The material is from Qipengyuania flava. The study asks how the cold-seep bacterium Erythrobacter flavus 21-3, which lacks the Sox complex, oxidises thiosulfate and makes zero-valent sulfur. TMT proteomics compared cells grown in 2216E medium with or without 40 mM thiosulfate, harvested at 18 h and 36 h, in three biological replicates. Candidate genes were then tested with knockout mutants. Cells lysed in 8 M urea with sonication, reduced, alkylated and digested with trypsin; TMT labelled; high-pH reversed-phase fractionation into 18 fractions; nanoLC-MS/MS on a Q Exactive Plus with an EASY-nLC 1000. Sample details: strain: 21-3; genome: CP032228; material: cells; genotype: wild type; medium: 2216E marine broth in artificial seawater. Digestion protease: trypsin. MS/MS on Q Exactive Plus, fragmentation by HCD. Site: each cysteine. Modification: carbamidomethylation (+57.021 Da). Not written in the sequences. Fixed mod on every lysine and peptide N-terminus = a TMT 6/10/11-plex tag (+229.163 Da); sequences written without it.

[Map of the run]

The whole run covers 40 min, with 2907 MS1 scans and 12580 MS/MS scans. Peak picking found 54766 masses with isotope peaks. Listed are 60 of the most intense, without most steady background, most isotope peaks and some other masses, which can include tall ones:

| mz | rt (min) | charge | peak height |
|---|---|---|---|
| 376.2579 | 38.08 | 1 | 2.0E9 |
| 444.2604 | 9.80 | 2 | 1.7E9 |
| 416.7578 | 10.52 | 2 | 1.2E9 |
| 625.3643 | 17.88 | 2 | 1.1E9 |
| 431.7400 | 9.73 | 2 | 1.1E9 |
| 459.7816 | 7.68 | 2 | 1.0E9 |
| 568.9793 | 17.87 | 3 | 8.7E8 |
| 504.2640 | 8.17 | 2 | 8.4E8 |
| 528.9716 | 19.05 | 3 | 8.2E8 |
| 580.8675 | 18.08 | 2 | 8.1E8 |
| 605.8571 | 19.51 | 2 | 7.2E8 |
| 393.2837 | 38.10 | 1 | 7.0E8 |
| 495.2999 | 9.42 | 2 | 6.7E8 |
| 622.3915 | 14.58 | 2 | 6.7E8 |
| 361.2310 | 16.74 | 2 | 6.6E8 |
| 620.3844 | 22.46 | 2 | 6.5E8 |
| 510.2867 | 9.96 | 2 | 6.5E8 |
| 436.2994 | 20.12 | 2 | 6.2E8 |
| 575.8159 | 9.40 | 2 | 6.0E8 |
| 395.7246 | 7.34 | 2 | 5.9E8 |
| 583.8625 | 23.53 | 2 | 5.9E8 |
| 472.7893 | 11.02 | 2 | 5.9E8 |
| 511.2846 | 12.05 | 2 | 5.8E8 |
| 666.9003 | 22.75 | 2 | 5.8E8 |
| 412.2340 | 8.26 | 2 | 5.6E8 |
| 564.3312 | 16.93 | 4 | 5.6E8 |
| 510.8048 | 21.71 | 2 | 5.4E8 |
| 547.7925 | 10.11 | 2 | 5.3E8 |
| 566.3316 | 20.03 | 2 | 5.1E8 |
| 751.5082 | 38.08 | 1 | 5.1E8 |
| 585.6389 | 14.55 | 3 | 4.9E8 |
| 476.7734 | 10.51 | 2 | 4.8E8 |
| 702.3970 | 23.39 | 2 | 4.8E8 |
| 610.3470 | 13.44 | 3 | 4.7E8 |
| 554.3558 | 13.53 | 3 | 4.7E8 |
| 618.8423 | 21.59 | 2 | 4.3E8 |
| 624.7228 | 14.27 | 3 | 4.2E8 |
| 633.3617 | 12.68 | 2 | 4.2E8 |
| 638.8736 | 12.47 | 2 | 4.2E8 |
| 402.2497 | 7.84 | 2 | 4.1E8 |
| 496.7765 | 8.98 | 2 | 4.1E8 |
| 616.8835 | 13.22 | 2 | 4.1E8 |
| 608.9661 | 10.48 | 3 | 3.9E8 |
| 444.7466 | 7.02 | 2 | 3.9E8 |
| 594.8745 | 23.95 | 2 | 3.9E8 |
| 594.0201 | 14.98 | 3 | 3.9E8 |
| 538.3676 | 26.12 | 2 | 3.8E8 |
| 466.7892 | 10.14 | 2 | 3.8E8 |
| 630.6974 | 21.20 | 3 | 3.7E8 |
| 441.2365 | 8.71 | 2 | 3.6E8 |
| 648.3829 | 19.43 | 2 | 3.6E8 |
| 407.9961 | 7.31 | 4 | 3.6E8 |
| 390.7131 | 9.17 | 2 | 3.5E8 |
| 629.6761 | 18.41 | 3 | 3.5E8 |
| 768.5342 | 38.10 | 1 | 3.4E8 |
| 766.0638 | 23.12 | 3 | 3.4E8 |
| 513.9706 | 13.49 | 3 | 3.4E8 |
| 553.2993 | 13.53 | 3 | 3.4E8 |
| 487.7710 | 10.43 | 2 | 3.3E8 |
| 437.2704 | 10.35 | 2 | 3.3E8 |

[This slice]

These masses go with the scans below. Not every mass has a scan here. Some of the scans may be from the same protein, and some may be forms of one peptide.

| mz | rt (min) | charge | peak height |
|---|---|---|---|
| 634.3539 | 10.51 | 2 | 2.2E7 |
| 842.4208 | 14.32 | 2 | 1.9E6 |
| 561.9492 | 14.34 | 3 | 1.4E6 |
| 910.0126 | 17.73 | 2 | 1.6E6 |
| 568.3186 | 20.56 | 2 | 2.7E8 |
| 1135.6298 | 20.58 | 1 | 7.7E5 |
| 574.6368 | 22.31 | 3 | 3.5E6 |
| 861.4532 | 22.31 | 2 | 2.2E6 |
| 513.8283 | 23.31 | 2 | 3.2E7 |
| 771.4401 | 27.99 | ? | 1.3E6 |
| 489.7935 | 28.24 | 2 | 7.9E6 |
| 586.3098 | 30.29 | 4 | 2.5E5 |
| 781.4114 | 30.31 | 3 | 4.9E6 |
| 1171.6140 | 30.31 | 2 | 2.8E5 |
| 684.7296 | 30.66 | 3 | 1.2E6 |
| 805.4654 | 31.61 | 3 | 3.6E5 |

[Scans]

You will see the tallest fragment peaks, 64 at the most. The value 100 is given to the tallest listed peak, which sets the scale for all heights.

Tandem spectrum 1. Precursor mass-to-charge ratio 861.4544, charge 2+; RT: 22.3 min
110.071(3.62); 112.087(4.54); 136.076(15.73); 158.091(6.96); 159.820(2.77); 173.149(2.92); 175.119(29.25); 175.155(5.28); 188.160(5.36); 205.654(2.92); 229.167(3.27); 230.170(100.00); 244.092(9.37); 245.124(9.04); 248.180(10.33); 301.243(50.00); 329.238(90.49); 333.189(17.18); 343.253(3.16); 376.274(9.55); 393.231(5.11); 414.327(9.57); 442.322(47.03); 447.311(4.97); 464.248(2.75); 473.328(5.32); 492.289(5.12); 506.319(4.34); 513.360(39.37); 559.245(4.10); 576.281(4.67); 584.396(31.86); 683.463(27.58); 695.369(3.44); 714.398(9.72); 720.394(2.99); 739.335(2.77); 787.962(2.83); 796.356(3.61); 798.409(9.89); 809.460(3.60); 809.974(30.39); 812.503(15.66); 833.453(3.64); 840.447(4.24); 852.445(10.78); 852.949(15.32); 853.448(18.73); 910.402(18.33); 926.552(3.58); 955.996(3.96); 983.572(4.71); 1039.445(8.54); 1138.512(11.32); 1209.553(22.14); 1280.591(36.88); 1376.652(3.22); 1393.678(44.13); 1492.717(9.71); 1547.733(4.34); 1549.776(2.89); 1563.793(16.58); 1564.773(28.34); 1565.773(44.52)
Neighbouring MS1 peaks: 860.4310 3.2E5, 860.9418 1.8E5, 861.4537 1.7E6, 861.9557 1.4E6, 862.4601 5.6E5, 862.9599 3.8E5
Ion assignments:
- 230.170: whole tag
- 329.238: b1
- 301.243: a1
- 442.322: b2
- 1393.678: y13
- 513.360: b3
- 1280.591: y12
- 584.396: b4
- 175.119: y1
- 683.463: b5
- 1209.553: y11
- 853.448: precursor-NH3²⁺ isotope
- 910.402: y8
- 333.189: y3
- 136.076: imm Y
- 812.503: b6
- 852.949: precursor-NH3²⁺
- 1138.512: y10
- 852.445: precursor-H2O²⁺
- 414.327: a2
- 244.092: int EN
- 245.124: y2-NH3
- 1039.445: y9
- 158.091: y1-NH3
- 983.572: b8
- 112.087: imm R-NH3
- 559.245: y5-NH3
- 796.356: y7
- 926.552: b7
- 1376.652: y13-NH3
- 739.335: y6
Sequence: VIAAVENGYNEASR
ID confidence: 99%

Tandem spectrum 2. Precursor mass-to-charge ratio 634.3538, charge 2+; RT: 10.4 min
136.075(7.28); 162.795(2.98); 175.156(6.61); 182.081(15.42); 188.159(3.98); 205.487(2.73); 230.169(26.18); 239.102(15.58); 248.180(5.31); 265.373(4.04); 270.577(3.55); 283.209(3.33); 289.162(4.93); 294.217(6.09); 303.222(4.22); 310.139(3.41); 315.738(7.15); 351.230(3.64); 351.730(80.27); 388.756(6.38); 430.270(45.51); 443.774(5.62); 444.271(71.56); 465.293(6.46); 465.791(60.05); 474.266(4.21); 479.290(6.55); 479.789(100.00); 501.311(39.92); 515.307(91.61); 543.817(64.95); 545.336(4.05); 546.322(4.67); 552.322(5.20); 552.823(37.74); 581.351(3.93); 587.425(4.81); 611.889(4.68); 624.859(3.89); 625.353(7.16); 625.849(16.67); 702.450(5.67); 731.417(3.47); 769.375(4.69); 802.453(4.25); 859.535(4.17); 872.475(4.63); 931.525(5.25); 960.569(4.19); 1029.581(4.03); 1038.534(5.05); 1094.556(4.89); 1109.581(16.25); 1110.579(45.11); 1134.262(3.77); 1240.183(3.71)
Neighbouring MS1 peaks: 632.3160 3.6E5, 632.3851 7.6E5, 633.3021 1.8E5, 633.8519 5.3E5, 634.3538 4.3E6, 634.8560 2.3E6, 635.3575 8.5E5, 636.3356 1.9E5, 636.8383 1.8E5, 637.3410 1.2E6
Ion assignments:
- 479.789: b5²⁺
- 515.307: b6²⁺
- 444.271: b4²⁺
- 543.817: b7²⁺
- 230.169: whole tag
- 239.102: y2
- 182.081: y1
- 136.075: imm Y
- 625.353: precursor-H2O²⁺
- 702.450: b2
- 587.425: b1
- 310.139: y3
Sequence: KDGQAAGY
ID confidence: 85%

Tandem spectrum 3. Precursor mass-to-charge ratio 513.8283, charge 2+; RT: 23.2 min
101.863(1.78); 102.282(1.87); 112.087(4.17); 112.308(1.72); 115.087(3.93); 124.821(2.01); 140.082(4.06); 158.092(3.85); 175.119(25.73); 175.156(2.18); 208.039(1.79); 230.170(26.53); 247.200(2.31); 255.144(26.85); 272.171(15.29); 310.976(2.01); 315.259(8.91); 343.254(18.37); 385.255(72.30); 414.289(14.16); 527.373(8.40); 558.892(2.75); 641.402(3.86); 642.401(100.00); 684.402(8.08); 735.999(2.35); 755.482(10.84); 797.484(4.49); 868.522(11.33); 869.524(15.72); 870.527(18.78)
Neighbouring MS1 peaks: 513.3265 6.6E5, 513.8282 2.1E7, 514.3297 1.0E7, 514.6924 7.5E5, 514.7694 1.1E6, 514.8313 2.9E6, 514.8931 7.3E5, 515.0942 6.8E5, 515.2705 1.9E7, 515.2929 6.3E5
Ion assignments:
- 642.401: b4
- 385.255: y3
- 255.144: y2-NH3
- 230.170: whole tag
- 175.119: y1
- 343.254: b1
- 272.171: y2
- 414.289: b2
- 755.482: b5
- 315.259: a1
- 527.373: b3
- 684.402: y6
- 112.087: imm R-NH3
- 158.092: y1-NH3
Sequence: LALDLPR
ID confidence: 99%

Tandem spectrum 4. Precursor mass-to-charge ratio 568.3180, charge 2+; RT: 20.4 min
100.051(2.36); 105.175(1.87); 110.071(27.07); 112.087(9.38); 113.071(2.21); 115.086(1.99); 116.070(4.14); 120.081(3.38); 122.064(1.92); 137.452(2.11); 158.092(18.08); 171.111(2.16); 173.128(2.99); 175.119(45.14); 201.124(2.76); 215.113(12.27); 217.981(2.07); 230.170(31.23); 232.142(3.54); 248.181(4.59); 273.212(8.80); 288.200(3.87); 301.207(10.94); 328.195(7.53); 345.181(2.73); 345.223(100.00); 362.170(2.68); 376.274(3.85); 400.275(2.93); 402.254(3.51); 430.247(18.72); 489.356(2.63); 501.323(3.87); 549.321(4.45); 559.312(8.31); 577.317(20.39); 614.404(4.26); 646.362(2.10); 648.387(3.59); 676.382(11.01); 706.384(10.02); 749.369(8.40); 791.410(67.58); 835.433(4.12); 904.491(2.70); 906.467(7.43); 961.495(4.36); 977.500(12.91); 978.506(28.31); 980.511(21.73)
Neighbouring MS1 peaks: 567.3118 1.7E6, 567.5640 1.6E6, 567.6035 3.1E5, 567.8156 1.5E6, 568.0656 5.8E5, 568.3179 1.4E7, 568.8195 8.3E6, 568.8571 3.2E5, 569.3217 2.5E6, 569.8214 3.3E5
Ion assignments:
- 345.223: y3
- 791.410: b5
- 175.119: y1
- 230.170: whole tag
- 577.317: b3
- 430.247: b2
- 158.092: y1-NH3
- 215.113: y2-NH3
- 676.382: b4
- 301.207: b1
- 706.384: y6
- 112.087: imm R-NH3
- 273.212: a1
- 559.312: y5
- 328.195: y3-NH3
- 549.321: a3
- 835.433: y7
- 648.387: a4
- 232.142: y2
- 402.254: a2
- 120.081: imm F
- 345.181: y6-NH3²⁺
- 904.491: b6
- 362.170: int FVD
- 171.111: int LG
Sequence: AEFVDLGR
ID confidence: 99%

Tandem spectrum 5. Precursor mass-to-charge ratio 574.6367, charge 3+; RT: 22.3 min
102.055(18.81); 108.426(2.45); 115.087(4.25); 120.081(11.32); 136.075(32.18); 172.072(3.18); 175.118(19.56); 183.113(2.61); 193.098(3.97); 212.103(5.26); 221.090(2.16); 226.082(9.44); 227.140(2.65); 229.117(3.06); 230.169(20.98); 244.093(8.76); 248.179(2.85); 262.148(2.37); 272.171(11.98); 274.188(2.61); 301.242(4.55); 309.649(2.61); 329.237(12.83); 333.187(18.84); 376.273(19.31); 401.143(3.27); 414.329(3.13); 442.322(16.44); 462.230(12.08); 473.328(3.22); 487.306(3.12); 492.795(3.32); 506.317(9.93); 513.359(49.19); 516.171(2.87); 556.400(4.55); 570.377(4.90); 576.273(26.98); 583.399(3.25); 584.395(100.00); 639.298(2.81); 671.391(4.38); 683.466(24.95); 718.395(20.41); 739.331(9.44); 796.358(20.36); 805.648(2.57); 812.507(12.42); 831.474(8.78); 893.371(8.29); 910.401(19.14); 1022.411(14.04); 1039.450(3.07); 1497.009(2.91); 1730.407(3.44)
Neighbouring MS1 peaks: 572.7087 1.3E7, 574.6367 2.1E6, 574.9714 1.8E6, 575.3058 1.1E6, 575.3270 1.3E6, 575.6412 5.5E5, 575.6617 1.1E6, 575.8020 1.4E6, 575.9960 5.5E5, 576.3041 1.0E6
The same neutral mass as scan 1, at another charge and at about the same time. The peaks in common include scan 1's b5, b6, y1, y3, y6, y7, y8 and y9.
Ion assignments:
- 584.395: b4
- 513.359: b3
- 136.075: imm Y
- 576.273: y5
- 683.466: b5
- 230.169: whole tag
- 796.358: y7
- 175.118: y1
- 910.401: y8
- 333.187: y3
- 102.055: imm E
- 442.322: b2
- 1022.411: y9-NH3
- 329.237: b1
- 812.507: b6
- 462.230: y4
- 739.331: y6
- 226.082: int EN-H2O
- 244.093: int EN
- 893.371: y8-NH3
- 301.242: a1
- 556.400: a4
- 193.098: int GY-CO
- 172.072: int NG
- 414.329: a2
- 1039.450: y9
- 229.117: int VE
- 262.148: y2
- 221.090: int GY
Sequence: VIAAVENGYNEASR
ID confidence: 99%

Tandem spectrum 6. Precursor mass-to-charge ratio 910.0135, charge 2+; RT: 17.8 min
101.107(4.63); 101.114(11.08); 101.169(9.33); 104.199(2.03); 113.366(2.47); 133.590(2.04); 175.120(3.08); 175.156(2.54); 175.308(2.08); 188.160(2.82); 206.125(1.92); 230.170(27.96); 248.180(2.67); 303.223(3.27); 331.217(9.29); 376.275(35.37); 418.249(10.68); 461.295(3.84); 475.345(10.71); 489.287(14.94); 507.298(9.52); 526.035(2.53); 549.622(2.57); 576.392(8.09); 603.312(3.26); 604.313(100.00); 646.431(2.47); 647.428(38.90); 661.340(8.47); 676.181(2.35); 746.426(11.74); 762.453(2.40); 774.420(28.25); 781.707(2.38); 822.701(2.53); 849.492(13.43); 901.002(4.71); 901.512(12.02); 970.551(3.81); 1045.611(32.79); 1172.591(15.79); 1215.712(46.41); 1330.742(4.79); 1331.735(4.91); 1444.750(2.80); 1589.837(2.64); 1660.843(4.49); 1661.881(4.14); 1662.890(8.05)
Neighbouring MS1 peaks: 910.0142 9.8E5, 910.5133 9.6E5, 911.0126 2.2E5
Ion assignments: nothing assigned
Sequence: no confident match

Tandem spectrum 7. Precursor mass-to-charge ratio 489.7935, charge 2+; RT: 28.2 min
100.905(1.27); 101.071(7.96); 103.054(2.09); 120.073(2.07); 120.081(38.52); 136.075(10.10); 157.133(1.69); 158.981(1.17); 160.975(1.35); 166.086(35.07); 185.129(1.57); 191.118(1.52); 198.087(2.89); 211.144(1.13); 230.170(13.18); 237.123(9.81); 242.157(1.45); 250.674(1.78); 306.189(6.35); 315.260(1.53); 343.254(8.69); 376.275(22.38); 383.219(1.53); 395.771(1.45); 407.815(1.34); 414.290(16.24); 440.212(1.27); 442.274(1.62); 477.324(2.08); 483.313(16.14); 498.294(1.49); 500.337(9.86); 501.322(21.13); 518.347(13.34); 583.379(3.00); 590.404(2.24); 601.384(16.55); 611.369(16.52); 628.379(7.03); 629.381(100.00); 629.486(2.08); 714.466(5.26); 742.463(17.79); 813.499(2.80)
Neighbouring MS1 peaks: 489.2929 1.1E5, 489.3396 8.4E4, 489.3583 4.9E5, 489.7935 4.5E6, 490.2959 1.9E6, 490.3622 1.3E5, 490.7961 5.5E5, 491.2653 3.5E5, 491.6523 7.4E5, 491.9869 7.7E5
Ion assignments:
- 629.381: b4
- 120.081: imm F
- 166.086: y1
- 501.322: b3
- 742.463: b5
- 601.384: a4
- 611.369: b4-H2O
- 414.290: b2
- 483.313: b3-H2O
- 230.170: whole tag
- 237.123: y2
- 343.254: b1
- 101.071: imm Q
- 714.466: a5
- 813.499: b6
- 157.133: int LA-CO
- 185.129: int LA
- 315.260: a1
Sequence: LASQLAF
ID confidence: 99%

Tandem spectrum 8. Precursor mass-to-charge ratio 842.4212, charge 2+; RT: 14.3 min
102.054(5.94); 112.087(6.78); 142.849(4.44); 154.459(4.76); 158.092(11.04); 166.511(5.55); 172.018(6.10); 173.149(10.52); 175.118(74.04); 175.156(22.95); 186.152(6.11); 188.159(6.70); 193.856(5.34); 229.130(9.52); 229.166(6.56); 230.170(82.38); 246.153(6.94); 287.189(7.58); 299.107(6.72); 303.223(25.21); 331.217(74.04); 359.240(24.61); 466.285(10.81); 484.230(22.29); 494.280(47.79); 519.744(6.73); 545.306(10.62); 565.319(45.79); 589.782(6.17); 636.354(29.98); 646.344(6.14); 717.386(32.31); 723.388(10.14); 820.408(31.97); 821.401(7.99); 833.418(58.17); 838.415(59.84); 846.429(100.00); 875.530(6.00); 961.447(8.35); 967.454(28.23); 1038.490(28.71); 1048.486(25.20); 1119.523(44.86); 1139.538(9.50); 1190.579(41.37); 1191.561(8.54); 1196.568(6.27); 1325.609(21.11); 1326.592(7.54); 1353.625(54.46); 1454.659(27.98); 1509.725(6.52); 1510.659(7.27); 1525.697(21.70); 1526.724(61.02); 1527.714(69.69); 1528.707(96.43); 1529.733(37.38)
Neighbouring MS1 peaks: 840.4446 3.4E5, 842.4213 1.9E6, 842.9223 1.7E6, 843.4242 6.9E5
Ion assignments:
- 846.429: y8
- 230.170: whole tag
- 175.118: y1
- 331.217: b1
- 838.415: b6
- 833.418: precursor-H2O²⁺
- 1353.625: y13
- 494.280: b2
- 565.319: b3
- 1119.523: y11
- 717.386: y7
- 820.408: b6-H2O
- 636.354: b4
- 1038.490: b8
- 967.454: b7
- 303.223: a1
- 1048.486: y10
- 359.240: y3
- 1325.609: b11
- 158.092: y1-NH3
- 466.285: a2
- 545.306: y5
- 723.388: b5
- 229.130: y2-NH3
- 1139.538: b9
- 961.447: y9
- 246.153: y2
- 112.087: imm R-NH3
- 1509.725: b13
- 1196.568: b10
- 646.344: y6
- 102.054: imm E
Sequence: TYAASDEATGELAR
ID confidence: 99%

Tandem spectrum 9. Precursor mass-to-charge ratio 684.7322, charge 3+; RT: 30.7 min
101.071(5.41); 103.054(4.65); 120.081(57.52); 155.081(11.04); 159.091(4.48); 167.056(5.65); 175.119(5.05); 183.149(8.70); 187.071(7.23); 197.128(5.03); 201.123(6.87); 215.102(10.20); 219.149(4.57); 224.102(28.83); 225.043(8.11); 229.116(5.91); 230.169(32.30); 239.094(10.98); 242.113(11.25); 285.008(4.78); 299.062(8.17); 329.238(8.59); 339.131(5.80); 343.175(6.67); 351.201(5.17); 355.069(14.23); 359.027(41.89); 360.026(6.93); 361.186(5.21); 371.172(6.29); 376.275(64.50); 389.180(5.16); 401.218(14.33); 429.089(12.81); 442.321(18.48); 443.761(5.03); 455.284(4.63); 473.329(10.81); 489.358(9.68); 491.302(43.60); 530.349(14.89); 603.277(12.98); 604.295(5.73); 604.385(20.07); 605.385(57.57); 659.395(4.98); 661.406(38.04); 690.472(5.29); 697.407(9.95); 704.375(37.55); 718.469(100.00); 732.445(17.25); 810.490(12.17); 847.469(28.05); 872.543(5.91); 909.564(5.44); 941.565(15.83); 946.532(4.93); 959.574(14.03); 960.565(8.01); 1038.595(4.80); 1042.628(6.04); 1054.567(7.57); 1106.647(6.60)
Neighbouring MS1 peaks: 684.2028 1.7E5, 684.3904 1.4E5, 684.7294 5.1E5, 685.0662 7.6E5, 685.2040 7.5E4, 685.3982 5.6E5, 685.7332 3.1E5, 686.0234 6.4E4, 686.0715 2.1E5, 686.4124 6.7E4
Ion assignments:
- 718.469: b4
- 376.275: y1
- 605.385: b3
- 120.081: imm F
- 491.302: y2
- 661.406: y4
- 230.169: whole tag
- 224.102: int PGS-H2O
- 847.469: y6
- 604.385: y3
- 442.321: b2
- 732.445: y5
- 941.565: b7-H2O
- 959.574: b7
- 603.277: int PGSFVD
- 242.113: int PGS
- 155.081: int PG
- 215.102: int VD
- 329.238: b1
- 187.071: int DA
- 201.123: int LD-CO
- 1106.647: b8
- 872.543: b6
- 229.116: int LD
- 690.472: a4
- 389.180: int PGSF
- 946.532: y7
Sequence: VIYIPGSFVDAGLDK
ID confidence: 99%

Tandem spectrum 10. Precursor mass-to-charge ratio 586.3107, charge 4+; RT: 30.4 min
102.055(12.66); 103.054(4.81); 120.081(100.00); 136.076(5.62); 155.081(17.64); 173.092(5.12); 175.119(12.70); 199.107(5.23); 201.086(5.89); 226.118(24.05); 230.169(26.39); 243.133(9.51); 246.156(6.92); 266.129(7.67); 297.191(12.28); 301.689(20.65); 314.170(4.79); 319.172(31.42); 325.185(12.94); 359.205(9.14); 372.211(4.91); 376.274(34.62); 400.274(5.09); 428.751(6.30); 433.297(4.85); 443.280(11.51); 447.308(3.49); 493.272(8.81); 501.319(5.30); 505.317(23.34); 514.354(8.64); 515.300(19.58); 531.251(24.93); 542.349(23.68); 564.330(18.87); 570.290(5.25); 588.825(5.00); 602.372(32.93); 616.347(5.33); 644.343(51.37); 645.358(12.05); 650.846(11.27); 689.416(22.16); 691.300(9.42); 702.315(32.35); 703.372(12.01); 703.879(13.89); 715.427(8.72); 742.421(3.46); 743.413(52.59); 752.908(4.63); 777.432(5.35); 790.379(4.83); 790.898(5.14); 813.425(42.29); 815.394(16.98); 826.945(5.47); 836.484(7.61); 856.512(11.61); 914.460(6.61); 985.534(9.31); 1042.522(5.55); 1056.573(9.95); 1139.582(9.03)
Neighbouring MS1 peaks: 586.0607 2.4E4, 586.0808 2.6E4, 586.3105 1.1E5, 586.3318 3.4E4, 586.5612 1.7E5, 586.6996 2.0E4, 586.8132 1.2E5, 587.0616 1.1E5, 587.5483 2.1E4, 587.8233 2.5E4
Ion assignments:
- 120.081: imm F
- 743.413: b5
- 644.343: b4
- 702.315: y7
- 319.172: y3
- 230.169: whole tag
- 531.251: y5
- 226.118: int PGA
- 515.300: b3
- 155.081: int PG
- 815.394: y8
- 325.185: int PGAV
- 175.119: y1
- 102.055: imm E
- 1056.573: b8
- 243.133: int IE
- 985.534: b7
- 1139.582: y12
- 266.129: y5²⁺
- 914.460: y9
- 201.086: int EA
- 1042.522: y11
- 616.347: a4
- 570.290: y12²⁺
- 173.092: int EA-CO
- 400.274: b2
- 314.170: int IEA
Sequence: VADEVIEAFPGAVLGNPDGSR
ID confidence: 99%

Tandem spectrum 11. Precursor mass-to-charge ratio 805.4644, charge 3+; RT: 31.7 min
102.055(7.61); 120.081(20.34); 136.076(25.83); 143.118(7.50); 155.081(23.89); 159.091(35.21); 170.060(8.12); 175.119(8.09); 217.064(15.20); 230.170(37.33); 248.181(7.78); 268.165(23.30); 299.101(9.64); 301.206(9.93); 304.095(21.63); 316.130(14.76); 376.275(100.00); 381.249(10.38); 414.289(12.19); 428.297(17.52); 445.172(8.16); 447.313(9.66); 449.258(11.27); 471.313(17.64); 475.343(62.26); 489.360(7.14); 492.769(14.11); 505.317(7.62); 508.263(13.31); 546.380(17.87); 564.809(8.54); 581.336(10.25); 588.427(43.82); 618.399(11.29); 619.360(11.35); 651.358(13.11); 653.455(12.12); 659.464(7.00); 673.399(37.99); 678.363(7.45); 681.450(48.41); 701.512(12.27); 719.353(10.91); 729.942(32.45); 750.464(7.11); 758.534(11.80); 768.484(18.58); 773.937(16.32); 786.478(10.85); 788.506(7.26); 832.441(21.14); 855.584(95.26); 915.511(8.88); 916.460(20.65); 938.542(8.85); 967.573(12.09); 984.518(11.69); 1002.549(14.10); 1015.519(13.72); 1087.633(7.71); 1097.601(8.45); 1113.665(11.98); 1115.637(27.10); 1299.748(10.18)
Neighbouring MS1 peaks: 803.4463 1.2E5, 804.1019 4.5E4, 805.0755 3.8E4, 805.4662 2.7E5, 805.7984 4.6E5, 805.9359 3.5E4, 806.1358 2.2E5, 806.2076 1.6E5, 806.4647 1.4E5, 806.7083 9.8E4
Ion assignments:
- 376.275: y1
- 855.584: y6
- 475.343: y2
- 681.450: b5
- 588.427: y3
- 230.170: whole tag
- 159.091: imm W
- 1115.637: b9
- 155.081: int GP
- 268.165: int LGP
- 768.484: b6
- 471.313: b3
- 428.297: y6²⁺
- 316.130: int WE
- 1002.549: b8
- 701.512: y4
- 414.289: b2
- 653.455: a5
- 1113.665: y8
- 758.534: y5
- 381.249: int LGPI
- 1299.748: y9
- 301.206: b1
- 915.511: b7
- 445.172: int WEE
- 1087.633: a9
- 102.055: imm E
- 750.464: b6-H2O
Sequence: ALGPISM(ox)SIWEEPGLLVK
ID confidence: 99%

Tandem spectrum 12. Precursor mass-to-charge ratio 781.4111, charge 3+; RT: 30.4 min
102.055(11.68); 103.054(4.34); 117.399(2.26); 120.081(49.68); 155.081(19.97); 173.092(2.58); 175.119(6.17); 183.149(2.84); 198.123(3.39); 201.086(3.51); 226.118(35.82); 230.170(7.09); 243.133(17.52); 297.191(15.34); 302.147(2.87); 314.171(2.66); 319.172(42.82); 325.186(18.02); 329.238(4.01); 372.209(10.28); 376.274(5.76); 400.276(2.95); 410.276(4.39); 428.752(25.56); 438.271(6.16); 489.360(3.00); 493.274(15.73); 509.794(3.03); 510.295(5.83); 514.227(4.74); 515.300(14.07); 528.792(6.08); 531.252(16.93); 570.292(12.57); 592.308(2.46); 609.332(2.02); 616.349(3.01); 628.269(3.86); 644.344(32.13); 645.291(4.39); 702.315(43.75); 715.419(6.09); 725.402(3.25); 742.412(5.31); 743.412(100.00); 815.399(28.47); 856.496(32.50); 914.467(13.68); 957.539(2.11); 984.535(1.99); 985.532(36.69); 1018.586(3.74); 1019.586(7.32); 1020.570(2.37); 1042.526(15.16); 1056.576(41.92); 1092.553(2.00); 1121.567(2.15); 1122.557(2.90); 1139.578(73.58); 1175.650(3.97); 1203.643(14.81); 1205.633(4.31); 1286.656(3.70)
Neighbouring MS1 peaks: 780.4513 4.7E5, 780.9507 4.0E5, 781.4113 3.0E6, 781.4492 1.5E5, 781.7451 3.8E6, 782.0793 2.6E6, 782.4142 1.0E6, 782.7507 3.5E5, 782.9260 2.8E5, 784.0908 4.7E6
The same neutral mass as scan 10, at another charge and at about the same time. Shared peaks include scan 10's y3, y5, y7, y8, y9, y11, y12 and y12²⁺.
Ion assignments:
- 743.412: b5
- 1139.578: y12
- 120.081: imm F
- 702.315: y7
- 319.172: y3
- 1056.576: b8
- 985.532: b7
- 226.118: int PGA
- 856.496: b6
- 644.344: b4
- 815.399: y8
- 155.081: int PG
- 325.186: int PGAV
- 243.133: int IE
- 531.252: y5
- 1042.526: y11
- 1203.643: b9
- 515.300: b3
- 914.467: y9
- 570.292: y12²⁺
- 102.055: imm E
- 230.170: whole tag
- 175.119: y1
- 438.271: int PGAVL
- 715.419: a5
- 514.227: y5-NH3
- 645.291: y6
- 329.238: b1
- 1175.650: a9
- 628.269: y6-NH3
- 1286.656: y13
- 201.086: int EA
- 725.402: b5-H2O
- 616.349: a4
- 400.276: b2
- 1122.557: y12-NH3
- 302.147: y3-NH3
- 314.171: int IEA
- 173.092: int EA-CO
- 1121.567: y12-H2O
- 957.539: a7
Sequence: VADEVIEAFPGAVLGNPDGSR
ID confidence: 99%

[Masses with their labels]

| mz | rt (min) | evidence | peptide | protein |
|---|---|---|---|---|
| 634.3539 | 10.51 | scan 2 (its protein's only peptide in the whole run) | KDGQAAGY | Glutathione hydrolase proenzyme (A0A3T1CKL3) (rests on one peptide) |
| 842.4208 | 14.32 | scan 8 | TYAASDEATGELAR | DsbA family protein (A0A5P6N8R7) |
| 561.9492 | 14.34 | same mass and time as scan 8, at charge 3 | TYAASDEATGELAR | DsbA family protein (A0A5P6N8R7) |
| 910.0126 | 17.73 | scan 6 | not assigned | - |
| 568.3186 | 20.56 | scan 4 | AEFVDLGR | N-acetyltransferase (A0A5P6NEW0) |
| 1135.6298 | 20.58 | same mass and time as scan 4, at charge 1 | AEFVDLGR | N-acetyltransferase (A0A5P6NEW0) |
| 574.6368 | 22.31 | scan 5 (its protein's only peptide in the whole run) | VIAAVENGYNEASR | secD (rests on one peptide) |
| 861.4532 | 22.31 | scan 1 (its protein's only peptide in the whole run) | VIAAVENGYNEASR | secD (rests on one peptide) |
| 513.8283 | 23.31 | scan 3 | LALDLPR | N-acetyltransferase (A0A5P6NEW0) |
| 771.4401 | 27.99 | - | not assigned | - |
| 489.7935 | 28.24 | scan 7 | LASQLAF | N-acetyltransferase (A0A5P6NEW0) |
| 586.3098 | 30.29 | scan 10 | VADEVIEAFPGAVLGNPDGSR | DsbA family protein (A0A5P6N8R7) |
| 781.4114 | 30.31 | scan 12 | VADEVIEAFPGAVLGNPDGSR | DsbA family protein (A0A5P6N8R7) |
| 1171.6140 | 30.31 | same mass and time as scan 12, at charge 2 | VADEVIEAFPGAVLGNPDGSR | DsbA family protein (A0A5P6N8R7) |
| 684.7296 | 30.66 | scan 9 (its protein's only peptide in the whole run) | VIYIPGSFVDAGLDK | Phosphatidylserine decarboxylase proenzyme (A0A3T1CHQ6) (rests on one peptide) |
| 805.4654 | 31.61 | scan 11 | ALGPISM(ox)SIWEEPGLLVK | N-acetyltransferase (A0A5P6NEW0) |

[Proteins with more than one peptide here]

- Scans 3, 4, 7 and 11: 4 peptides of N-acetyltransferase (D0Y83_15450, A0A5P6NEW0, Qipengyuania flava). These scans cover residues 18-25, 81-87, 128-145 and 326-332 of its 387 residues.
- Scans 8, 10 and 12: 2 peptides of DsbA family protein (D0Y83_03315, A0A5P6N8R7, Qipengyuania flava). These scans cover residues 62-82 and 175-188 of its 226 residues.